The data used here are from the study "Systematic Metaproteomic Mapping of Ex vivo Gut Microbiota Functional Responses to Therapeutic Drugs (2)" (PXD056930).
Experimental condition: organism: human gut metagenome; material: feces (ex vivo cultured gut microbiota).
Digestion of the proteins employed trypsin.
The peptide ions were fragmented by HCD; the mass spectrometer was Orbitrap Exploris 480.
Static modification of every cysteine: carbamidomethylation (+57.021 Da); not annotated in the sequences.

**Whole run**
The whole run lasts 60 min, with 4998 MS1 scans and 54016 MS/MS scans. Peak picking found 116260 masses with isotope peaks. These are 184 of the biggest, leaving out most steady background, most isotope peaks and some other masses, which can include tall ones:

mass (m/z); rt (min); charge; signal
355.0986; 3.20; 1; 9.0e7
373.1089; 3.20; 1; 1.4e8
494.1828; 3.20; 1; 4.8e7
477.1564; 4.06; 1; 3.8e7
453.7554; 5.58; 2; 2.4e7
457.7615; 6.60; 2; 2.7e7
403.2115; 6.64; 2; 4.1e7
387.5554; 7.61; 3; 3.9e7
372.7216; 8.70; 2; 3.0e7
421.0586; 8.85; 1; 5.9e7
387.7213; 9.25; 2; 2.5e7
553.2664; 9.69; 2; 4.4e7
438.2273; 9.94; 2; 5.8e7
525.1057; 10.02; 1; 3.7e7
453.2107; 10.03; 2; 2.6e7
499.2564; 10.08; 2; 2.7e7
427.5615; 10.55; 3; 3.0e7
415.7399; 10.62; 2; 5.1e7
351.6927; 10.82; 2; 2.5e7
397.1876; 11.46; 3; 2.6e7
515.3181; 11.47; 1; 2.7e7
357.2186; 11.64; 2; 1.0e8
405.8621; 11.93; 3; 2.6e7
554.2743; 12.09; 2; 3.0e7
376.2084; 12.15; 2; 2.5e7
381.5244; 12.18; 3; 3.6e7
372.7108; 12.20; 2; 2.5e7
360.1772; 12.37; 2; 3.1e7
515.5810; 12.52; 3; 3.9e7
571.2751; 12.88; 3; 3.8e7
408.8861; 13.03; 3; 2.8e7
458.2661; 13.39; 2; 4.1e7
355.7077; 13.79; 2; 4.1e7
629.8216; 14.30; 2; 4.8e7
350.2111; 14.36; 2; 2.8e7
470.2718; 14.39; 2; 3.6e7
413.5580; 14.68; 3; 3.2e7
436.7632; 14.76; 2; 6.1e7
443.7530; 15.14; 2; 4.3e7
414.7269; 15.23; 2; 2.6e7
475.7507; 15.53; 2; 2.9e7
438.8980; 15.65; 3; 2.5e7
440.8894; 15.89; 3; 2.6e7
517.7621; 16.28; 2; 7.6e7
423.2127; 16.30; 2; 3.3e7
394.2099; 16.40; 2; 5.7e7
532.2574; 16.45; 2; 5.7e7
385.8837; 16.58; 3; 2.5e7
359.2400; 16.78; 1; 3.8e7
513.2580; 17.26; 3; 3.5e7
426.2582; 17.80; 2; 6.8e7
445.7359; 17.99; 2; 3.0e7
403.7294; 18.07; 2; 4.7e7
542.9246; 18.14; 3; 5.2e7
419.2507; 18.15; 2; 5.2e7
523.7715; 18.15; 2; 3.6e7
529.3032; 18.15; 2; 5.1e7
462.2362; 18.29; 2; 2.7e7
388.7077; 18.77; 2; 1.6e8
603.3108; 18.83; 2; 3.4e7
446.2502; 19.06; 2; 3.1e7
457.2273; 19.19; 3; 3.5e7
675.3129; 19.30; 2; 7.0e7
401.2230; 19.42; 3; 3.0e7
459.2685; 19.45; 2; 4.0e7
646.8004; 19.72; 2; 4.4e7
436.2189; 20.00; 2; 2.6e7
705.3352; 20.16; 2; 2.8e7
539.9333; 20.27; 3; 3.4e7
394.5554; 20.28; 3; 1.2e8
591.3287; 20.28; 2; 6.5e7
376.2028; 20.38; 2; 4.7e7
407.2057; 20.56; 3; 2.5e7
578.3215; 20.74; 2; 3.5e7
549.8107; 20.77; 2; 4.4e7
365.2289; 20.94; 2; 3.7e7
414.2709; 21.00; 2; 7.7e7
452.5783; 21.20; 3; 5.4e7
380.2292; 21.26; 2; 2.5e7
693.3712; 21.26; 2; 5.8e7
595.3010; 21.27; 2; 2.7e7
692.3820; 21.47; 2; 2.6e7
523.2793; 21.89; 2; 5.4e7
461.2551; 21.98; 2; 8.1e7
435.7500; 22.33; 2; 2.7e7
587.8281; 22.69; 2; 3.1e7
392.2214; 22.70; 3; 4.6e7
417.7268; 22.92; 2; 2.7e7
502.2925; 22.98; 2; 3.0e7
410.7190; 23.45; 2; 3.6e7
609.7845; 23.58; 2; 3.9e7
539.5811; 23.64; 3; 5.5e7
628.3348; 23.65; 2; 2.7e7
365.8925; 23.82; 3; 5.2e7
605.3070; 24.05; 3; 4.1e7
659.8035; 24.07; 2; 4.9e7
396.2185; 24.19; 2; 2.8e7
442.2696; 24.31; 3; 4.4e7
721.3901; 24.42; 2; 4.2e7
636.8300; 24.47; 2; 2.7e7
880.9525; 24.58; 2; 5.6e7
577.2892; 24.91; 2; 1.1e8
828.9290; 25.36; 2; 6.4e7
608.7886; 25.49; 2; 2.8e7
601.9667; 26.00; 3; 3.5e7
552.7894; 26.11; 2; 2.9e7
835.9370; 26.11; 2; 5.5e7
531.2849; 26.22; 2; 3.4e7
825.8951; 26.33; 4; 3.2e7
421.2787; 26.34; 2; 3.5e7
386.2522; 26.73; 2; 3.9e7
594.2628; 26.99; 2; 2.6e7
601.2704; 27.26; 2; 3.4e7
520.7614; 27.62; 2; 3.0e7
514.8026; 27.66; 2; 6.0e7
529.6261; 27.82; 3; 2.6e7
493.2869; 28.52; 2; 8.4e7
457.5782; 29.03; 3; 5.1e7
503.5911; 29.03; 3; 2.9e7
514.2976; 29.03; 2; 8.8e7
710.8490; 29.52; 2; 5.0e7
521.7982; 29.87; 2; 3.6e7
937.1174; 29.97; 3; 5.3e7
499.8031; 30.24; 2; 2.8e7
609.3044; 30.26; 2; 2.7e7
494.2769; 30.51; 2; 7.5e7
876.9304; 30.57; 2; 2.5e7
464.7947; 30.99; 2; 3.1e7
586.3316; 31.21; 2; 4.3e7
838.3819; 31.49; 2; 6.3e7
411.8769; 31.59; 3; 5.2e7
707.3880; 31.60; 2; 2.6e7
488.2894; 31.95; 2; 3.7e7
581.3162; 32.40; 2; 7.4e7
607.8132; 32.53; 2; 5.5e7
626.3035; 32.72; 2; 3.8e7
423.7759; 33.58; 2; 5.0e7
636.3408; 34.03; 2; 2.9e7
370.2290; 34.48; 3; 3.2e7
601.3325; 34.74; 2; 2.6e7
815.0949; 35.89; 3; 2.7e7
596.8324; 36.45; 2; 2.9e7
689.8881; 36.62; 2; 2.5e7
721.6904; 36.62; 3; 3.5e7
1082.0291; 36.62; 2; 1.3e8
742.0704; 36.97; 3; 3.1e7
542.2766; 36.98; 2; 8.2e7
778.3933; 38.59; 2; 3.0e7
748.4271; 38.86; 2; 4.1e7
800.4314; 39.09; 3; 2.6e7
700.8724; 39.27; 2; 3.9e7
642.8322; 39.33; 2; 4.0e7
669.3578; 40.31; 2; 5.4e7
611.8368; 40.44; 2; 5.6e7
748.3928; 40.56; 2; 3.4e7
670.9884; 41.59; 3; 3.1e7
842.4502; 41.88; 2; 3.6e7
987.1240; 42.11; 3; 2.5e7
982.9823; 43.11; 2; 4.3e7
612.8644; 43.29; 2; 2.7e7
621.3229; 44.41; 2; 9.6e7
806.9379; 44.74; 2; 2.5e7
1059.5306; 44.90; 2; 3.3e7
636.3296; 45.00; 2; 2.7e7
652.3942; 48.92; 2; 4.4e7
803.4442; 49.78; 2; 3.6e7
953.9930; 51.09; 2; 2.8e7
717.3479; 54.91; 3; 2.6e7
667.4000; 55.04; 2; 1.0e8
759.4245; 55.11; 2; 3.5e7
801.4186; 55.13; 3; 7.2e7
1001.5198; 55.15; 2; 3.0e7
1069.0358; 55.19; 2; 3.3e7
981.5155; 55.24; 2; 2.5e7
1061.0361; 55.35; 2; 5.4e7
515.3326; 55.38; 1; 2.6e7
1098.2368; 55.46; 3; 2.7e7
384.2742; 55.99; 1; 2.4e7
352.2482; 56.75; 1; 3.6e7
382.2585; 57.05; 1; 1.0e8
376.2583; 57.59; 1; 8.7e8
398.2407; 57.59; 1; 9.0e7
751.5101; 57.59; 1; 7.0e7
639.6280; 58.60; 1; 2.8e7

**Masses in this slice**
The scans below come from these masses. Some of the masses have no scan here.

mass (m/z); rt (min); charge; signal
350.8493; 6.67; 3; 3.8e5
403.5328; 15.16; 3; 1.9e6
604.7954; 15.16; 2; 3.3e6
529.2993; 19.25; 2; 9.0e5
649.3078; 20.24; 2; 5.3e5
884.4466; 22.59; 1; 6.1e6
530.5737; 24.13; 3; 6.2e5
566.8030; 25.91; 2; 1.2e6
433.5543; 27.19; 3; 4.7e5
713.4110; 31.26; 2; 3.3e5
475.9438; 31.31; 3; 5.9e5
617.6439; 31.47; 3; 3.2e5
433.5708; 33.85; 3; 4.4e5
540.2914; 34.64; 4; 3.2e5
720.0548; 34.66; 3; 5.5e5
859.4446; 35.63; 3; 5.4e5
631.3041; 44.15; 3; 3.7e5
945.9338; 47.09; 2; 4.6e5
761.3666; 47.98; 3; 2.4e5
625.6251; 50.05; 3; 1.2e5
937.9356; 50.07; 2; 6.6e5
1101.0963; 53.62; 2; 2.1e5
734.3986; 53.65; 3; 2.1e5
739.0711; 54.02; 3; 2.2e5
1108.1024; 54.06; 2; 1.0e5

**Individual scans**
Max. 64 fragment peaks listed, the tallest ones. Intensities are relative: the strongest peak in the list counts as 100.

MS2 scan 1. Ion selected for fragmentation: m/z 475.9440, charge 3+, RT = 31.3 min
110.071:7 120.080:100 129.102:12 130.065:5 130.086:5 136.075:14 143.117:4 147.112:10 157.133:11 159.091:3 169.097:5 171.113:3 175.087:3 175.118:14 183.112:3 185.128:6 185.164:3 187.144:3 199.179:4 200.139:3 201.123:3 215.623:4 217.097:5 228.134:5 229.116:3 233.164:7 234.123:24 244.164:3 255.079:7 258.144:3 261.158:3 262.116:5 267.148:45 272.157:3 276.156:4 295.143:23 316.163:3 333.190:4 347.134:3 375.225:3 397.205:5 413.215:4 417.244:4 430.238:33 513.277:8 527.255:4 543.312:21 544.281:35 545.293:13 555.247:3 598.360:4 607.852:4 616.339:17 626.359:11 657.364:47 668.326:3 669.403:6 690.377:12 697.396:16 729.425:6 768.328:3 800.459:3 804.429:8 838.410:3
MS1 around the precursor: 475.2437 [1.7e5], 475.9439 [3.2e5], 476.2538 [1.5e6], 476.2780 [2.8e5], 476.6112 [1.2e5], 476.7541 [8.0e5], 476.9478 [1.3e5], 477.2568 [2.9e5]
Peak assignments: y1 +R = 175.118 | y3 +LE = 417.244 | y5 +AQ = 616.339 | y6 +L = 729.425 | y7 +A = 800.459 | b5 = 513.277 | b6 +L = 626.359 | b7 +A = 697.396 | a7 = 669.403
Call: RPTSALALAQLER
Confidence: 0.90

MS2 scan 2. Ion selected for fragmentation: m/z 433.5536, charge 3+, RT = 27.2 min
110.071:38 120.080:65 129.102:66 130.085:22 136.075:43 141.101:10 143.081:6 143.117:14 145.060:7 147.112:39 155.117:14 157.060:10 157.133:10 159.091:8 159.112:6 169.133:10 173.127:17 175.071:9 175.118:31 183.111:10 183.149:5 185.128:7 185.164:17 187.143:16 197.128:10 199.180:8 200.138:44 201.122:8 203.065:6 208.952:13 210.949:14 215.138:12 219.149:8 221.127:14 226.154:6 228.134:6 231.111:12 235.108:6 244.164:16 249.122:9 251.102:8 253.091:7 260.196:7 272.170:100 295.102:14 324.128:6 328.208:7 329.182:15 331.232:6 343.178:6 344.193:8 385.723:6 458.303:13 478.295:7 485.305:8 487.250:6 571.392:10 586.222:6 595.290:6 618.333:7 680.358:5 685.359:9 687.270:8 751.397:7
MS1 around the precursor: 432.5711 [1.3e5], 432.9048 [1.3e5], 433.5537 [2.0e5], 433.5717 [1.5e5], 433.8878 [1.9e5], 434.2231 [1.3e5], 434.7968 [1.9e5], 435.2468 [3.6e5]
Peak assignments: y1 +K = 147.112 | y2 +L = 260.196 | y3 +A = 331.232 | y9^2 = 487.250 | b2 +VP = 197.128 | y1-18 = 129.102 | y1-17 = 130.085 | a2 = 169.133
Call: VPEQNVDADALK
Confidence: 0.25
Also possible: NIITFDAHDPR (prob. 0.15)

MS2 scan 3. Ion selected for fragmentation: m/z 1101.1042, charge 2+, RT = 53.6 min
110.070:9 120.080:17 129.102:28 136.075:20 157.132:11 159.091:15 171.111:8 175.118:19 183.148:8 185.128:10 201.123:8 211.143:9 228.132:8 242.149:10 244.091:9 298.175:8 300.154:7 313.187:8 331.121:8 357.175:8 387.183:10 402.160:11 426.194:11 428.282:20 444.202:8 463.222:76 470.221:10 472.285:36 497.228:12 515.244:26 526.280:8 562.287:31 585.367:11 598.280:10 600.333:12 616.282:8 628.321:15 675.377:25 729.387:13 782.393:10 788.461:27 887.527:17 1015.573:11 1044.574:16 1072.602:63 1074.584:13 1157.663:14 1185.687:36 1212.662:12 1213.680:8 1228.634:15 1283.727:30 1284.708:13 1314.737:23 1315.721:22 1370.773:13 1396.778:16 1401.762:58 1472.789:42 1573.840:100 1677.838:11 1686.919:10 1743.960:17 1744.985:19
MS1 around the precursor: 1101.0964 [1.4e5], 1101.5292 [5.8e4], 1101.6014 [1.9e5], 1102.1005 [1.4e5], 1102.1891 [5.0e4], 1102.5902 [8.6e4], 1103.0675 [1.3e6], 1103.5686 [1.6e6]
Peak assignments: y1 +R = 175.118 | y5 = 463.222 | y6 +V = 562.287 | y7 +L = 675.377 | y8 +L = 788.461 | y9 +V = 887.527 | y10 +Q = 1015.573 | y11 +G = 1072.602 | y12 +L = 1185.687 | y13 +E = 1314.737 | y14 +S = 1401.762 | y15 +A = 1472.789 | y16 +T = 1573.840 | y17 +I = 1686.919 | y18 +G = 1743.960 | b2 +AL = 185.128 | b4 +SD = 387.183 | b6 +AG = 515.244 | b7 +I = 628.321 | b8 +T = 729.387 | b6-18 = 497.228 | b9-18 = 782.393 | a2 = 157.132 | a7 = 600.333 | int GI = 171.111 | int LS = 201.123 | int QV = 228.132 | int AGI = 242.149 | int DAG = 244.091 | int ELG = 300.154 | int SDAG = 331.121 | int DAGI = 357.175
Call: ALSDAGITASELGQVLLVGGSSR
Confidence: 0.90

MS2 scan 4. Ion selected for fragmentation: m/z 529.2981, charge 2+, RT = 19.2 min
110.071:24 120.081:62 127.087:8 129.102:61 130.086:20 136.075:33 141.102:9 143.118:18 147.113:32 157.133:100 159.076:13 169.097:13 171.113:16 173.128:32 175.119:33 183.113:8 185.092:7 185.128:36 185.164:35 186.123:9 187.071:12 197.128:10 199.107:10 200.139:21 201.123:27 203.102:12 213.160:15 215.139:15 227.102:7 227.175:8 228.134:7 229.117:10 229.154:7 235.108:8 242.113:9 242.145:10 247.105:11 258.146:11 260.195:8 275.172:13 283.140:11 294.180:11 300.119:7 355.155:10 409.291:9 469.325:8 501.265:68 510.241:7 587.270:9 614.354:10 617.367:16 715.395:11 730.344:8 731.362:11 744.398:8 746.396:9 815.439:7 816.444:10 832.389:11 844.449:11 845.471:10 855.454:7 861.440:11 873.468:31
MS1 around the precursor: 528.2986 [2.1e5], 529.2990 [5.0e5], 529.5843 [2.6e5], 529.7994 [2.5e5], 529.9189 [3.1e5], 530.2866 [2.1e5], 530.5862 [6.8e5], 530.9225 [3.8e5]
Peak assignments: y1 +K = 147.113 | y2 +Q = 275.172 | y4 +PE = 501.265 | y5 +L = 614.354 | y6 +T = 715.395 | y7 +T = 816.444 | y8 +G = 873.468 | b2 +AL = 185.128 | b3 +G = 242.145 | y1-18 = 129.102 | y1-17 = 130.086 | y2-17 = 258.146 | y8-18 = 855.454 | a2 = 157.133
Call: ALGTTLPEQK
Confidence: 0.99

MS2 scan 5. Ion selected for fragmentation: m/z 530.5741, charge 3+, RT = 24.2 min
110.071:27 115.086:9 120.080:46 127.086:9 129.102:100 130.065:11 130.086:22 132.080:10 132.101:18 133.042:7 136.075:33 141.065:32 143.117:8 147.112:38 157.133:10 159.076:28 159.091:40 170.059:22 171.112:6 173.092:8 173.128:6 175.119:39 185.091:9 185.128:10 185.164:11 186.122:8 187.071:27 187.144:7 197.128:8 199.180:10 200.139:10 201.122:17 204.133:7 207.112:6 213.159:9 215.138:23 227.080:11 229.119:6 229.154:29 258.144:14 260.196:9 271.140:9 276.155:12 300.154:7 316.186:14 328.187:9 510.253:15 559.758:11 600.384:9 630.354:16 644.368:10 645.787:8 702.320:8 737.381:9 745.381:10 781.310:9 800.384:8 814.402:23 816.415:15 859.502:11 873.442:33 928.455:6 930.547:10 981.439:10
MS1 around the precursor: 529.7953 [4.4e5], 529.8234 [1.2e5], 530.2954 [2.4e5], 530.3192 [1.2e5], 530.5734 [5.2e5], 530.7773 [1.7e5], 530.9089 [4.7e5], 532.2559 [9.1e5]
Peak assignments: y1 +K = 147.112 | y2 +E = 276.155 | y4 +SF = 510.253 | y6 +NI = 737.381 | y9^2 +HDE = 559.758 | y11^2 +GD = 645.787 | y12^2 +L = 702.320 | b2 +AD = 187.071 | b3 +L = 300.154 | y1-18 = 129.102 | y1-17 = 130.086 | y2-18 = 258.144 | a2 = 159.076 | imm H = 110.071 | imm F = 120.080
Call: ADLGDHDENISFEK
Confidence: 0.99

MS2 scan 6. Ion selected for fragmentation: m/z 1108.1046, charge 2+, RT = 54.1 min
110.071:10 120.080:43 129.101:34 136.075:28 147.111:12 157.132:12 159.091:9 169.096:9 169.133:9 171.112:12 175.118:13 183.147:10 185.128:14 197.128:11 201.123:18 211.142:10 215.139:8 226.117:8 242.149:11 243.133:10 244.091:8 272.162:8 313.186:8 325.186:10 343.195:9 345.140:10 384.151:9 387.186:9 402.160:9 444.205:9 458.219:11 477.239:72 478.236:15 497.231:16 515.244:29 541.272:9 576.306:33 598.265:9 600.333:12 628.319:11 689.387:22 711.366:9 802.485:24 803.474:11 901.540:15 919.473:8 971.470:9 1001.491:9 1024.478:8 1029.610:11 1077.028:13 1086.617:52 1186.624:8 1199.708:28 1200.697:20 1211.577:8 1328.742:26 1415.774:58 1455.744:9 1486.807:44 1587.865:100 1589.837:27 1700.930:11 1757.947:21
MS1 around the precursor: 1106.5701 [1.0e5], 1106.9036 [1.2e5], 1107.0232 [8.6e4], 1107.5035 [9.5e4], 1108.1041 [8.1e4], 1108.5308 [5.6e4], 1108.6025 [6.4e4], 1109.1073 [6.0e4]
Peak assignments: y5 = 477.239 | y6 +V = 576.306 | y7 +L = 689.387 | y8 +L = 802.485 | y9 +V = 901.540 | y10 +Q = 1029.610 | y11 +G = 1086.617 | y12 +L = 1199.708 | y13 +E = 1328.742 | y14 +S = 1415.774 | y15 +A = 1486.807 | y16 +T = 1587.865 | y17 +I = 1700.930 | y18 +G = 1757.947 | b2 +AL = 185.128 | b3 +S = 272.162 | b4 +D = 387.186 | b5 +A = 458.219 | b6 +G = 515.244 | b7 +I = 628.319 | b6-18 = 497.231 | b8-18 = 711.366 | a2 = 157.132 | a7 = 600.333 | int GI = 171.112 | int IT-18 = 197.128 | int LS = 201.123 | int IT = 215.139 | int AGI = 242.149 | int EL = 243.133 | int DAG = 244.091 | int AGIT = 343.195
Call: ALSDAGITASELGQVLLVGGSSR[Methyl]
Confidence: 0.30

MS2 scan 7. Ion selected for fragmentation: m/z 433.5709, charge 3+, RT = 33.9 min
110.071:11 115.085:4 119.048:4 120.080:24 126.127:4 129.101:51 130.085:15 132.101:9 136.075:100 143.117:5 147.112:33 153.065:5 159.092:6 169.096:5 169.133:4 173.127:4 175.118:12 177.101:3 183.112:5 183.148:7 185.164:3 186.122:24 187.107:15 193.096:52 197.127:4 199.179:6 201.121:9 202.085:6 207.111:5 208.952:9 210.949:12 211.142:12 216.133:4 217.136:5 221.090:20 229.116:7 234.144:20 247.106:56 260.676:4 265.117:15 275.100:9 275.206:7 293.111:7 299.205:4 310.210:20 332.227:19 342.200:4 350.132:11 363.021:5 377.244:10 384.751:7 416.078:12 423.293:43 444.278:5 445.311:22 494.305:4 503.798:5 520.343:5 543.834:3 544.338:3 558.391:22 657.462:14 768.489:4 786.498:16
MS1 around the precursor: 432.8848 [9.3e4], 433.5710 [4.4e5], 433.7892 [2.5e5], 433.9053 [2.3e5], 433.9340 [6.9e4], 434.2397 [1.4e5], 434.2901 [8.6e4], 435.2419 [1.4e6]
Peak assignments: y1 +K = 147.112 | y2 +K = 275.206 | y3 +G = 332.227 | y4 +L = 445.311 | y5 +L = 558.391 | y6 +V = 657.462 | y7 +E = 786.498 | y9^2 +GY = 503.798 | b2 +EY = 293.111 | b3 +G = 350.132 | y1-18 = 129.101 | y1-17 = 130.085 | y7-18 = 768.489 | y7-18^2 = 384.751 | b2-18 = 275.100 | a2 = 265.117 | int LGK = 299.205 | int EVL = 342.200 | imm Y = 136.075
Call: EYGYEVLLGKK
Confidence: 0.99

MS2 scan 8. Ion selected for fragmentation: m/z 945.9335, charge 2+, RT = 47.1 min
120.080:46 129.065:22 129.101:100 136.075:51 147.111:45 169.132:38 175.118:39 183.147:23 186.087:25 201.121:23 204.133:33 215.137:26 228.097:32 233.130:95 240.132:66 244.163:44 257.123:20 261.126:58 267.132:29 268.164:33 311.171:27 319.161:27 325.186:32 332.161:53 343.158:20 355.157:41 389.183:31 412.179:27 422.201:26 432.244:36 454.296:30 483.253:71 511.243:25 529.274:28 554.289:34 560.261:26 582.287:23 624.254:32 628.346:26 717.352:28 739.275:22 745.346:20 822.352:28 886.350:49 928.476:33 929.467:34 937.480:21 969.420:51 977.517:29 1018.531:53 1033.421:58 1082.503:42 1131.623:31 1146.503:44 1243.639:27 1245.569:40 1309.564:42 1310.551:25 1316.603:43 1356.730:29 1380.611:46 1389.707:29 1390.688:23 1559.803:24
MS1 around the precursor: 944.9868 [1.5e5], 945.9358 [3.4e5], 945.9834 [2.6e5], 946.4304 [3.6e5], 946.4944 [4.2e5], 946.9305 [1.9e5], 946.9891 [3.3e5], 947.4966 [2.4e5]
Peak assignments: y1 +K = 147.111 | y3 +M[Oxidation]Q = 422.201 | y5 +SD = 624.254 | y7 +FD = 886.350 | y8 +F = 1033.421 | y9 +L = 1146.503 | y10 +Y = 1309.564 | y11 +A = 1380.611 | b2 +[Gln->pyro-Glu]-QK = 240.132 | b3 +D = 355.157 | b4 +G = 412.179 | b5 +V = 511.243 | b6 +A = 582.287 | b7 +Y = 745.346 | y1-18 = 129.101 | y5-64 = 560.261 | y7-64 = 822.352 | y8-64 = 969.420 | y9-64 = 1082.503 | y10-64 = 1245.569 | y11-64 = 1316.603 | a5 = 483.253 | a6 = 554.289 | a7 = 717.352 | int DGVA = 343.158 | imm F = 120.080 | imm Y = 136.075
Call: [Gln->pyro-Glu]-QKDGVAYLFFDSDM[Oxidation]QK
Confidence: 0.99
Further peaks fit a co-eluting peptide: M[Oxidation]IAGLEEISSGELIIDGK (2+), giving y2 = 204.133 | b2 = 261.126 | y3 = 319.161 | b3 = 332.161 | b4 = 389.183 | y4 = 432.244 | y10 = 1018.531 | y11 = 1131.623 | y13 = 1389.707 | y15 = 1559.803

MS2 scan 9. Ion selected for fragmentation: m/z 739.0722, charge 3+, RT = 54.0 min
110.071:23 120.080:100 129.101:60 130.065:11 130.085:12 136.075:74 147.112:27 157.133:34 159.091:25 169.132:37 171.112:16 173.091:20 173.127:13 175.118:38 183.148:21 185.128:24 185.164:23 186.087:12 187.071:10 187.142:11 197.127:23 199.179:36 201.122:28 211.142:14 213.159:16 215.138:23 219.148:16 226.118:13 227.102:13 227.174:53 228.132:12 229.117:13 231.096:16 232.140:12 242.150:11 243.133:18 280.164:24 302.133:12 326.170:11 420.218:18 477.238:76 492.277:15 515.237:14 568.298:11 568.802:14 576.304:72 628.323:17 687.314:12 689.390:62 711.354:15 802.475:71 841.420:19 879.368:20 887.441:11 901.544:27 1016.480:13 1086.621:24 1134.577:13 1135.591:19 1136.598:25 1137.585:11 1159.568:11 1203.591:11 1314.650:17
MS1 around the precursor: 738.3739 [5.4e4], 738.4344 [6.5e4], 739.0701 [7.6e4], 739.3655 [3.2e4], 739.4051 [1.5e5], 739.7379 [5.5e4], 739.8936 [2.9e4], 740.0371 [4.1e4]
Against scan 3, this peptide measures about 14.00 Da heavier. Recurring here: scan 3's b2, b6 and b7. Moved by the same mass: that scan's y7 to 689.390, y8 to 802.475, y9 to 901.544, y11 to 1086.621.
Peak assignments: y4 = 420.218 | y5 +G = 477.238 | y6 +V = 576.304 | y7 +L = 689.390 | y8 +L = 802.475 | y9 +V = 901.544 | y11 +GQ = 1086.621 | b2 +AL = 185.128 | b6 = 515.237 | b7 +I = 628.323 | b10 +TAS = 887.441 | b11 +E = 1016.480 | b14 +LGQ = 1314.650 | b8-18 = 711.354 | a2 = 157.133 | int AGI = 242.150
Call: ALSDAGITASELGQVLLVGGSSR[Methyl]
Confidence: 0.55

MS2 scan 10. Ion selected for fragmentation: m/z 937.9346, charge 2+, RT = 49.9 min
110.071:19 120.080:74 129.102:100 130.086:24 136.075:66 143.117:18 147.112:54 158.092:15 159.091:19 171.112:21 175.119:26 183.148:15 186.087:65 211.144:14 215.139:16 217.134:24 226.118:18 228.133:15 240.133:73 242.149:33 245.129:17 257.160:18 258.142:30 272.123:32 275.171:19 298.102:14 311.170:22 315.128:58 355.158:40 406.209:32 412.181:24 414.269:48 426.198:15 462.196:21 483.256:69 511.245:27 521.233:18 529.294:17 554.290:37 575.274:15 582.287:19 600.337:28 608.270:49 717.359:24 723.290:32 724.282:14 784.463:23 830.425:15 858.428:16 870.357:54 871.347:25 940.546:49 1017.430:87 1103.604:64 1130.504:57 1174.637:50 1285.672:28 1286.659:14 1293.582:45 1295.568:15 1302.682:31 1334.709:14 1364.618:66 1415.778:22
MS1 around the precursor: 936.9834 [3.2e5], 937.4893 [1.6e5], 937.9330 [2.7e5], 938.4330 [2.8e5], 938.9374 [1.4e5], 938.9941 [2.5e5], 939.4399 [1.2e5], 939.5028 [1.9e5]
Relative to scan 8, this peptide measures about 16.00 Da lighter. Recurring here: scan 8's b2, b3, b4, b5, b6 and y1. Moved by the same mass: scan 8's y3 to 406.209, y5 to 608.270, y7 to 870.357, y8 to 1017.430, y9 to 1130.504.
Peak assignments: y1 +K = 147.112 | y2 +Q = 275.171 | y3 +M = 406.209 | y4 +D = 521.233 | y5 +S = 608.270 | y6 +D = 723.290 | y7 +F = 870.357 | y8 +F = 1017.430 | y9 +L = 1130.504 | y10 +Y = 1293.582 | y11 +A = 1364.618 | b2 +[Gln->pyro-Glu]-QK = 240.133 | b3 +D = 355.158 | b4 +G = 412.181 | b5 +V = 511.245 | b6 +A = 582.287 | b8 +YL = 858.428 | y1-18 = 129.102 | y1-17 = 130.086 | y2-18 = 257.160 | y2-17 = 258.142 | a5 = 483.256 | a6 = 554.290 | int VA-28 = 143.117 | int VA = 171.112 | int GVA = 228.133 | int DGV = 272.123 | imm F = 120.080 | imm Y = 136.075
Call: [Gln->pyro-Glu]-QKDGVAYLFFDSDMQK
Confidence: 0.99

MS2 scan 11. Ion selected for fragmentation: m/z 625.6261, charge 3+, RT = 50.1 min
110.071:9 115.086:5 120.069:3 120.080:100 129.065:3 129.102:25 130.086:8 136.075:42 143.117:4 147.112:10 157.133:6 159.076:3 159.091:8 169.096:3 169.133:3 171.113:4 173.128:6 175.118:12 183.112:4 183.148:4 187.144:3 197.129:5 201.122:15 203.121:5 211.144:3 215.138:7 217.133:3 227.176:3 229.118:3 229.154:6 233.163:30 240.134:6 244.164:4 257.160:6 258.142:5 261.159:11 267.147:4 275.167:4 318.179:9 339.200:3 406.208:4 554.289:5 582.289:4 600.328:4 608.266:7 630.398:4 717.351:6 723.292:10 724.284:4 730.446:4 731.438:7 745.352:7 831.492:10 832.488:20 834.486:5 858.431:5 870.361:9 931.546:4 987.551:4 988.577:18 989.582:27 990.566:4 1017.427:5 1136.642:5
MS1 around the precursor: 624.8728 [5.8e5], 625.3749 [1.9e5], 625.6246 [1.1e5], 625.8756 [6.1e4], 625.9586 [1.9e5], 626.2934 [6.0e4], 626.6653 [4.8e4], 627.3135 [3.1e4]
Same neutral mass as scan 10, in a different charge state and at about the same time. Recurring here: scan 10's b8, y1, y2, y3, y5, y6, y7 and y8.
Peak assignments: y1 +K = 147.112 | y2 +Q = 275.167 | y3 +M = 406.208 | y5 +SD = 608.266 | y6 +D = 723.292 | y7 +F = 870.361 | y8 +F = 1017.427 | b2 +[Gln->pyro-Glu]-QK = 240.134 | b6 = 582.289 | b7 +Y = 745.352 | b8 +L = 858.431 | y1-18 = 129.102 | y1-17 = 130.086 | y2-18 = 257.160 | y2-17 = 258.142 | a6 = 554.289 | a7 = 717.351 | imm F = 120.080 | imm Y = 136.075
Call: [Gln->pyro-Glu]-QKDGVAYLFFDSDMQK
Confidence: 0.99

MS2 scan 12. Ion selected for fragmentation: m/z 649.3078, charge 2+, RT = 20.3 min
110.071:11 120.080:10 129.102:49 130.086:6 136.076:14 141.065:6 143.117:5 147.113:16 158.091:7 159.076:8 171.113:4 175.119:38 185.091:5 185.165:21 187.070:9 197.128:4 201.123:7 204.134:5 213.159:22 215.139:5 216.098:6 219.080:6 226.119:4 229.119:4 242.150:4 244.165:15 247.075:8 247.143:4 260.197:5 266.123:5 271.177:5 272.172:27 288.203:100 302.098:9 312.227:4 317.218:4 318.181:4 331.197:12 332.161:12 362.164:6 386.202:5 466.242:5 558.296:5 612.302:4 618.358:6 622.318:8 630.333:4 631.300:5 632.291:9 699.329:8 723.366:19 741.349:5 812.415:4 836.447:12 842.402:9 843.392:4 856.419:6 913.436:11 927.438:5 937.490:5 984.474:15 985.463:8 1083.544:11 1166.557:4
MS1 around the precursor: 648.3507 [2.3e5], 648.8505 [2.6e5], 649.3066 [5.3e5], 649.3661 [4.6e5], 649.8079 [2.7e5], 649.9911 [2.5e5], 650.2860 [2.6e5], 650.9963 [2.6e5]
Peak assignments: y1 +K = 147.113 | y2 +P = 244.165 | y3 +S = 331.197 | y5 +YQ = 622.318 | y6 +T = 723.366 | y7 +L = 836.447 | y8 +T = 937.490 | y10 +DN = 1166.557 | b2 +MD = 247.075 | y1-18 = 129.102 | y1-17 = 130.086 | a2 = 219.080 | imm Y = 136.076
Call: MDNTLTYQSPK
Confidence: 0.99

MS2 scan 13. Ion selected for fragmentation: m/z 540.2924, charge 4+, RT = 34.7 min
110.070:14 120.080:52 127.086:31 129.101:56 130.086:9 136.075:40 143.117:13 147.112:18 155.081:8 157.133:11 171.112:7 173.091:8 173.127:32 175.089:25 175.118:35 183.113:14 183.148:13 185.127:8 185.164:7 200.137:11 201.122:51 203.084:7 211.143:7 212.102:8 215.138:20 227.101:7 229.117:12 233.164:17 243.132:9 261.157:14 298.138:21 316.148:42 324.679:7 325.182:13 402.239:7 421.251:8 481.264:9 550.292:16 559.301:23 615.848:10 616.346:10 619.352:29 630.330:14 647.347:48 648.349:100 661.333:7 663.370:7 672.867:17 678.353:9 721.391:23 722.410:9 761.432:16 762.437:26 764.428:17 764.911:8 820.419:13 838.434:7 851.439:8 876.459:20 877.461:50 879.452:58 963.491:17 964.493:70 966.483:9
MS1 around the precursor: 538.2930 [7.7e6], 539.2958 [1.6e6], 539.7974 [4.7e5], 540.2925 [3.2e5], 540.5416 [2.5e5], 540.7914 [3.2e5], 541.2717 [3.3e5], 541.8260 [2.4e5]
Peak assignments: y1 +R = 175.118 | y5 = 619.352 | y9^2 = 559.301 | y10^2 +I = 615.848 | y11^2 +N = 672.867 | y12^2 +P = 721.391 | y12^3 = 481.264 | y13^2 +S = 764.911 | b2 +AK = 200.137 | b6 = 630.330 | y9-18^2 = 550.292 | b2-17 = 183.113 | imm Y = 136.075 | y10^2 iso1 = 616.346
Call: AKIDMASPNINLRDPAIYR
Confidence: 0.90

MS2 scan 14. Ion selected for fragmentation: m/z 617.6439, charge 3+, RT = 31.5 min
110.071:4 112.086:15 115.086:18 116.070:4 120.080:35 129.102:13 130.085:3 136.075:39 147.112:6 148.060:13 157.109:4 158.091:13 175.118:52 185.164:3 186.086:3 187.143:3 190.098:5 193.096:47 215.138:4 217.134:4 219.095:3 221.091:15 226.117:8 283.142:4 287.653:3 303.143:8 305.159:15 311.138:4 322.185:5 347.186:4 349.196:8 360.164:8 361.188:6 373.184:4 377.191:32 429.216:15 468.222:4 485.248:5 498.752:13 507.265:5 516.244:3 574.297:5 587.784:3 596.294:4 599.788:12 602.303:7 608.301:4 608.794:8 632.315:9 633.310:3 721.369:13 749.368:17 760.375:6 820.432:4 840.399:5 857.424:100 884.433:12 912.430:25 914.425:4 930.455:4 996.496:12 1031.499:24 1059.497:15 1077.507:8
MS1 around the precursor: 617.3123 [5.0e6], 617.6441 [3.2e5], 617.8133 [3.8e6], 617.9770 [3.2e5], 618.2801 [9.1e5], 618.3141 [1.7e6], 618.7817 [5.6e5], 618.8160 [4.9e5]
Peak assignments: y1 +K = 147.112 | y9 = 1031.499 | y9^2 = 516.244 | b5 = 574.297 | b5^2 = 287.653 | b6 +F = 721.369 | b6^2 = 361.188 | b7 +V = 820.432 | y1-18 = 129.102 | y1-17 = 130.085 | imm H = 110.071 | imm F = 120.080
Call: PPLHEFVPTEEADIEK
Confidence: 0.25

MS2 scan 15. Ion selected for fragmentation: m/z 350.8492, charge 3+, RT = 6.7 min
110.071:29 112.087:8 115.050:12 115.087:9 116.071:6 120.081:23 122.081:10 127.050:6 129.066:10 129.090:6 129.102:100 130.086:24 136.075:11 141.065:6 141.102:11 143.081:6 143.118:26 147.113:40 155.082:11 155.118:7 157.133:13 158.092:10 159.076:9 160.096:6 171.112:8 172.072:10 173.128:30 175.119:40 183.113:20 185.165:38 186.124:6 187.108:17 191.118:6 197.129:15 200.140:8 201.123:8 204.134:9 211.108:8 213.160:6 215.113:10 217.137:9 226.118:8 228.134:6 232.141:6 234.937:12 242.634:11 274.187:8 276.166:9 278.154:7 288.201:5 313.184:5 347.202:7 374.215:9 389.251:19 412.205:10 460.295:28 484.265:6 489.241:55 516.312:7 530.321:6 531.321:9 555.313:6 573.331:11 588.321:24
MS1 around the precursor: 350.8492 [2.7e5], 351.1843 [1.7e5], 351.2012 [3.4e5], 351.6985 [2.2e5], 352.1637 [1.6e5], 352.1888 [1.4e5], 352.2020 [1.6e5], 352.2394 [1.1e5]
Peak assignments: nothing assigned
Call: no reliable match

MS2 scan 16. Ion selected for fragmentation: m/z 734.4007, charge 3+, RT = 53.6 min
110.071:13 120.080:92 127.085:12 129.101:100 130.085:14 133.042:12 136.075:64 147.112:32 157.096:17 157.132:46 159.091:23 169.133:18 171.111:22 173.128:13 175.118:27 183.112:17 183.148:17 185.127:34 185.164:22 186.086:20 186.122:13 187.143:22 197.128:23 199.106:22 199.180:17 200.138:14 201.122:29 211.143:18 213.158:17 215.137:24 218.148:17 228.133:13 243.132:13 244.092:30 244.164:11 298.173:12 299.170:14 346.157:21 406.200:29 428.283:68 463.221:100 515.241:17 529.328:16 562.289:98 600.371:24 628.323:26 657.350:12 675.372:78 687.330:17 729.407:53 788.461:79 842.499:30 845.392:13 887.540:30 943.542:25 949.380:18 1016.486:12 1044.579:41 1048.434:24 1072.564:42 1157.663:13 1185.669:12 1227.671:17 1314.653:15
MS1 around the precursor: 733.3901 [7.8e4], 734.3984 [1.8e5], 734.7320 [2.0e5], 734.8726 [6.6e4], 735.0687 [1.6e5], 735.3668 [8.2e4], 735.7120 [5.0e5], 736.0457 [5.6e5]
Same neutral mass as scan 3, at another charge and at about the same time. Recurring here: that scan's b2, b6, b7, y1, y5, y6, y7 and y8.
Peak assignments: y1 +R = 175.118 | y4 +GSS = 406.200 | y5 +G = 463.221 | y6 +V = 562.289 | y7 +L = 675.372 | y8 +L = 788.461 | b2 +AL = 185.127 | b6 = 515.241 | b7 +I = 628.323 | b11 = 1016.486 | b14 +LGQ = 1314.653 | a2 = 157.132 | a3 = 244.164 | int DAG = 244.092 | int LGQ = 299.170
Call: ALSDAGITASELGQVLLVGGSSR
Confidence: 0.99

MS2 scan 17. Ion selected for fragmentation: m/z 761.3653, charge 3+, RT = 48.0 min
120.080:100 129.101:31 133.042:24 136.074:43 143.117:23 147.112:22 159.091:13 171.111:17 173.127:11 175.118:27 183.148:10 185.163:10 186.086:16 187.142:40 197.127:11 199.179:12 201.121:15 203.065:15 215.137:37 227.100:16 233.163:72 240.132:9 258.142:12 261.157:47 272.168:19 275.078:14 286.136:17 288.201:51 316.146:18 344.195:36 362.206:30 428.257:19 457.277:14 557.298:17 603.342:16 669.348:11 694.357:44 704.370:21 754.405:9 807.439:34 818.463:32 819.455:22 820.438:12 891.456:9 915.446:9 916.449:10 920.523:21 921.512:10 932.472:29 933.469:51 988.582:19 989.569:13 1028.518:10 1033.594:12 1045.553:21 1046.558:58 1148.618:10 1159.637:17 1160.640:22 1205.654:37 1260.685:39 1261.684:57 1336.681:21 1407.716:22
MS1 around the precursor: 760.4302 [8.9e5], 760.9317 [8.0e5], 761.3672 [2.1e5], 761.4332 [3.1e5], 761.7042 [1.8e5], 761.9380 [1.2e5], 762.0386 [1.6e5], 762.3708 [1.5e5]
Peak assignments: y1 +R = 175.118 | y2 +P = 272.168 | y4 +GV = 428.257 | y5 +E = 557.298 | y6 +H = 694.357 | y7 +I = 807.439 | y8 +L = 920.523 | y9 +L = 1033.594 | y10 +D = 1148.618 | y11 +G = 1205.654 | y12 +M = 1336.681 | y13 +A = 1407.716 | y13^2 = 704.370 | b2 +SD = 203.065 | b3 +L = 316.146 | int ADV = 286.136 | imm C(cam) = 133.042
Call: SDLCNADVAMGDLLIHEGVPR
Confidence: 0.99

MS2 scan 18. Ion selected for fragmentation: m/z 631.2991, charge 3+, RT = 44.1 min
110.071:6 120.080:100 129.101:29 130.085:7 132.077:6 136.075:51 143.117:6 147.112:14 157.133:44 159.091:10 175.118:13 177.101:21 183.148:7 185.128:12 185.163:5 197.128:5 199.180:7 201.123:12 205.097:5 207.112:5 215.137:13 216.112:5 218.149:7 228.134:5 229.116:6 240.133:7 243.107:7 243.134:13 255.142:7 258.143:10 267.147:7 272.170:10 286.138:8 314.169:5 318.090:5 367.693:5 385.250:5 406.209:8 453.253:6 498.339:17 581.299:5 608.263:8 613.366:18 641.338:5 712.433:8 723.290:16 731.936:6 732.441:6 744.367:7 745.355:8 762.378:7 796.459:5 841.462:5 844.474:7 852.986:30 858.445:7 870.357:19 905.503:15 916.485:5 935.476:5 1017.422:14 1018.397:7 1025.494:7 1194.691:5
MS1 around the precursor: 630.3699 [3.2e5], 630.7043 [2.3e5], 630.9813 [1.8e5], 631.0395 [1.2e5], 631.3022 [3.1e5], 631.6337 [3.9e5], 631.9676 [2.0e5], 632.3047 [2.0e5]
Compared with scan 11, this peptide measures about 17.02 Da heavier. The peaks in common include that scan's y1, y3, y5, y6, y7 and y8. Shifted by that mass: that scan's b7 to 762.378.
Peak assignments: y1 +K = 147.112 | y3 +MQ = 406.209 | y5 +SD = 608.263 | y6 +D = 723.290 | y7 +F = 870.357 | y8 +F = 1017.422 | b7 = 762.378 | y1-18 = 129.101 | y1-17 = 130.085 | y2-17 = 258.143 | b2-17 = 240.133 | b2-18^2 = 120.080 | b6-18 = 581.299 | b7-18 = 744.367 | int GVA = 228.134 | int DSD = 318.090 | imm Y = 136.075
Call: QKDGVAYLFFDSDMQK
Confidence: 0.90

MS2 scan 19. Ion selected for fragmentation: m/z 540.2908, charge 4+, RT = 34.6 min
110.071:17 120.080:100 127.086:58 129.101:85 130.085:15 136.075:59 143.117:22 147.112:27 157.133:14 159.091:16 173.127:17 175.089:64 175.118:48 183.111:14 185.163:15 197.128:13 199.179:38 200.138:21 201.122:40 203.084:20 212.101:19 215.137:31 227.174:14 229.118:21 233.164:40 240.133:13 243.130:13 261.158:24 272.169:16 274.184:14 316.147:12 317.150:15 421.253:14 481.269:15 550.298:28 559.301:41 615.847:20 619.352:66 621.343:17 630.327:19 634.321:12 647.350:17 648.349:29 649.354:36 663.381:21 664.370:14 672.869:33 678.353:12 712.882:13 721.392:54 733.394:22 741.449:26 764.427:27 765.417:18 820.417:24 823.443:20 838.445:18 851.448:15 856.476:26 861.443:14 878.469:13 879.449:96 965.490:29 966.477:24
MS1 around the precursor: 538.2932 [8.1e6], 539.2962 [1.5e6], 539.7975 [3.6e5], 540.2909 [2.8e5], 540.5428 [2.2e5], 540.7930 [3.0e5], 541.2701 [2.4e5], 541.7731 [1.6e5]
Same precursor as scan 13 and at about the same time. Recurring here: that scan's b6, y1, y5, y9^2, y10^2, y11^2, y12^2 and y12^3.
Peak assignments: y1 +R = 175.118 | y5 = 619.352 | y9^2 = 559.301 | y10^2 +I = 615.847 | y11^2 +N = 672.869 | y12^2 +P = 721.392 | y12^3 = 481.269 | b2 +AK = 200.138 | b6 = 630.327 | b13^2 = 712.882 | y9-18^2 = 550.298 | b2-17 = 183.111 | imm Y = 136.075
Call: AKIDMASPNINLRDPAIYR
Confidence: 0.99

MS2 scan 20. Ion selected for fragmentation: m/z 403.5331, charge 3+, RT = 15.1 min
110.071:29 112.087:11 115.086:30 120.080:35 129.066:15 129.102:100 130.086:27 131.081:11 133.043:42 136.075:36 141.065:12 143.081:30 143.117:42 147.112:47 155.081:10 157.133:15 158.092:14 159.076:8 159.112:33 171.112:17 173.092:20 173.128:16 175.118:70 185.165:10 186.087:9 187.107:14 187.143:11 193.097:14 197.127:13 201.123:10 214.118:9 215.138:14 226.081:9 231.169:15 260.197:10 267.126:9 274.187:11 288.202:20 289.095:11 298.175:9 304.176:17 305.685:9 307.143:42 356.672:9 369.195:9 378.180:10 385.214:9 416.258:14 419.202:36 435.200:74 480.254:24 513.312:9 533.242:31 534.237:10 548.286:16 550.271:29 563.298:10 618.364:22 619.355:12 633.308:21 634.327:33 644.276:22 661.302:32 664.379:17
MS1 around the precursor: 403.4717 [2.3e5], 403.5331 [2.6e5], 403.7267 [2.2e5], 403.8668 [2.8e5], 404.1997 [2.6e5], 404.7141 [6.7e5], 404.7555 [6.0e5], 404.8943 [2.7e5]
Peak assignments: y1 +K = 147.112 | y2 +C = 307.143 | y3 +A = 378.180 | y4 +G = 435.200 | y5 +L = 548.286 | b2 +RF = 304.176 | b3 +D = 419.202 | b4 +N = 533.242 | b4^2 = 267.126 | b5 +Q = 661.302 | y1-18 = 129.102 | y1-17 = 130.086 | b5-17 = 644.276 | a5 = 633.308 | int GAC = 289.095 | imm R-17 = 112.087 | imm F = 120.080 | imm C(cam) = 133.043
Call: RFDNQLGACK
Confidence: 0.99

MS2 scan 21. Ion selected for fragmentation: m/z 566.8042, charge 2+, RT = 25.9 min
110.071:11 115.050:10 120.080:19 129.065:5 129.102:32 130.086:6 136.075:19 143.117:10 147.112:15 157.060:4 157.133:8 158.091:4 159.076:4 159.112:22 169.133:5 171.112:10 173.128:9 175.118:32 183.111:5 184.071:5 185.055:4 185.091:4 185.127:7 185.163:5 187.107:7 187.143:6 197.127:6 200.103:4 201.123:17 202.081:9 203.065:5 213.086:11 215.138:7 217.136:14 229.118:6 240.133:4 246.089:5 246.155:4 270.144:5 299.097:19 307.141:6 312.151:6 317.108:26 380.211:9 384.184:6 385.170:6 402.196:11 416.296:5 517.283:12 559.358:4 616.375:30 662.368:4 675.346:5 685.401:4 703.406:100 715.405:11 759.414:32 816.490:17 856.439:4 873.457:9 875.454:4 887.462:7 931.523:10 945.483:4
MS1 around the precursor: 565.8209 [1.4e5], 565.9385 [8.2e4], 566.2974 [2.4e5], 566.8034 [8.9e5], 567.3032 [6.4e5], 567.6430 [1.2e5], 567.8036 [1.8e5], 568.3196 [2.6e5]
Peak assignments: y1 +R = 175.118 | y2 +A = 246.155 | y5 +SIL = 559.358 | y6 +G = 616.375 | y7 +S = 703.406 | y8 +I = 816.490 | y9 +D = 931.523 | b2 +GG = 115.050 | b3 +S = 202.081 | b4 +D = 317.108 | y1-17 = 158.091 | y7-18 = 685.401 | b3-18 = 184.071 | b4-18 = 299.097
Call: GGSDISGSILAR
Confidence: 0.99

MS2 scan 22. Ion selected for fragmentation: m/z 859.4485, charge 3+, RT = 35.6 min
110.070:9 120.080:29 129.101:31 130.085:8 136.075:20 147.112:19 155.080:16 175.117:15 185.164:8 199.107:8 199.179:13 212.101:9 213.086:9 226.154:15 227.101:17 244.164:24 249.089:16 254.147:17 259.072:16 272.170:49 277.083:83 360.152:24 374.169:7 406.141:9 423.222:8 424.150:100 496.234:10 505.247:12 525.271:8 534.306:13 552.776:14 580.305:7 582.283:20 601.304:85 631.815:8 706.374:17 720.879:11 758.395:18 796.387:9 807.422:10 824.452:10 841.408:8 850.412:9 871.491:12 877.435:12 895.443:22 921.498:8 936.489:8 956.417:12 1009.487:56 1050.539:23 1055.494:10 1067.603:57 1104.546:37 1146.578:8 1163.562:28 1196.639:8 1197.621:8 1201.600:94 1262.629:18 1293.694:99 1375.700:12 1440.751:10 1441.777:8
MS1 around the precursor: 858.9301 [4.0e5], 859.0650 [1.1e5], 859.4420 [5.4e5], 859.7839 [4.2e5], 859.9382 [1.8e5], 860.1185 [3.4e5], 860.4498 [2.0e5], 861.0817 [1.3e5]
Peak assignments: nothing assigned
Call: no peptide assigned

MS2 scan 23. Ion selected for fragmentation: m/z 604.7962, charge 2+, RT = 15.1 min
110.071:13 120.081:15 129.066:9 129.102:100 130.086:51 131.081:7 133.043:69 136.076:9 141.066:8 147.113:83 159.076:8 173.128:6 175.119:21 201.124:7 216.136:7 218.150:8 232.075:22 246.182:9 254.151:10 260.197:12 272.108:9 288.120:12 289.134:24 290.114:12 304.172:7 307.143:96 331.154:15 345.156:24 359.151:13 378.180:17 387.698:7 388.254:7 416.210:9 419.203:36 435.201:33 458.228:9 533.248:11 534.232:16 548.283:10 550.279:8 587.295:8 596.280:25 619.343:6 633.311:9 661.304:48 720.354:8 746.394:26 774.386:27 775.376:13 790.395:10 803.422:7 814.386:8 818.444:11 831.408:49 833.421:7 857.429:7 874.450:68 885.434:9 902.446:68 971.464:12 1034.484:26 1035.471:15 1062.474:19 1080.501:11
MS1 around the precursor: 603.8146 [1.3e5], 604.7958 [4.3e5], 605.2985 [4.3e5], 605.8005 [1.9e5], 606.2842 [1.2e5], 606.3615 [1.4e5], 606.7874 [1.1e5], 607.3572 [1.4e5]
Same neutral mass as scan 20, at another charge and at about the same time. Shared peaks include scan 20's b3, b4, b5, y1, y2, y3, y4 and y5.
Peak assignments: y1 +K = 147.113 | y2 +C = 307.143 | y3 +A = 378.180 | y4 +G = 435.201 | y5 +L = 548.283 | b2 +RF = 304.172 | b3 +D = 419.203 | b4 +N = 533.248 | b5 +Q = 661.304 | b5^2 = 331.154 | b6 +L = 774.386 | b6^2 = 387.698 | b7 +G = 831.408 | b7^2 = 416.210 | b8 +A = 902.446 | b9 +C = 1062.474 | y1-18 = 129.102 | y1-17 = 130.086 | y2-18 = 289.134 | y2-17 = 290.114 | b7-17 = 814.386 | a5 = 633.311 | a6 = 746.394 | a8 = 874.450 | a9 = 1034.484 | precursor-17^2 = 596.280 | int GA = 129.066 | int AC = 232.075 | imm F = 120.081 | imm C(cam) = 133.043
Call: RFDNQLGACK
Confidence: 0.99

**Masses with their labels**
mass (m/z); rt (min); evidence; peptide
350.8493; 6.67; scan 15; unassigned
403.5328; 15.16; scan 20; RFDNQLGACK
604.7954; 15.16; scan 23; RFDNQLGACK
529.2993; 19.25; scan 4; ALGTTLPEQK
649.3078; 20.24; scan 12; MDNTLTYQSPK
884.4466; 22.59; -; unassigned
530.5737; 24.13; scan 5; ADLGDHDENISFEK
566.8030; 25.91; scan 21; GGSDISGSILAR
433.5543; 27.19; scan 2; VPEQNVDADALK (only a guess)
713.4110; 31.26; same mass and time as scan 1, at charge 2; RPTSALALAQLER
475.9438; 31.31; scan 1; RPTSALALAQLER
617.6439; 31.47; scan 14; PPLHEFVPTEEADIEK (only a guess)
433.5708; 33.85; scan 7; EYGYEVLLGKK
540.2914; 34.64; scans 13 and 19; AKIDMASPNINLRDPAIYR
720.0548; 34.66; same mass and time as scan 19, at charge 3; AKIDMASPNINLRDPAIYR
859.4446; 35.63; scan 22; unassigned
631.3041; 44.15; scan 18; QKDGVAYLFFDSDMQK
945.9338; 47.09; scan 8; [Gln->pyro-Glu]-QKDGVAYLFFDSDM[Oxidation]QK
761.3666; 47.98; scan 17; SDLCNADVAMGDLLIHEGVPR
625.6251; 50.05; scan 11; [Gln->pyro-Glu]-QKDGVAYLFFDSDMQK
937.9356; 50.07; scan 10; [Gln->pyro-Glu]-QKDGVAYLFFDSDMQK
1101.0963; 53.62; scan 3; ALSDAGITASELGQVLLVGGSSR
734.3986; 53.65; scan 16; ALSDAGITASELGQVLLVGGSSR
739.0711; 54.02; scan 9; ALSDAGITASELGQVLLVGGSSR[Methyl] (uncertain)
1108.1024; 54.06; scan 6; ALSDAGITASELGQVLLVGGSSR[Methyl] (only a guess)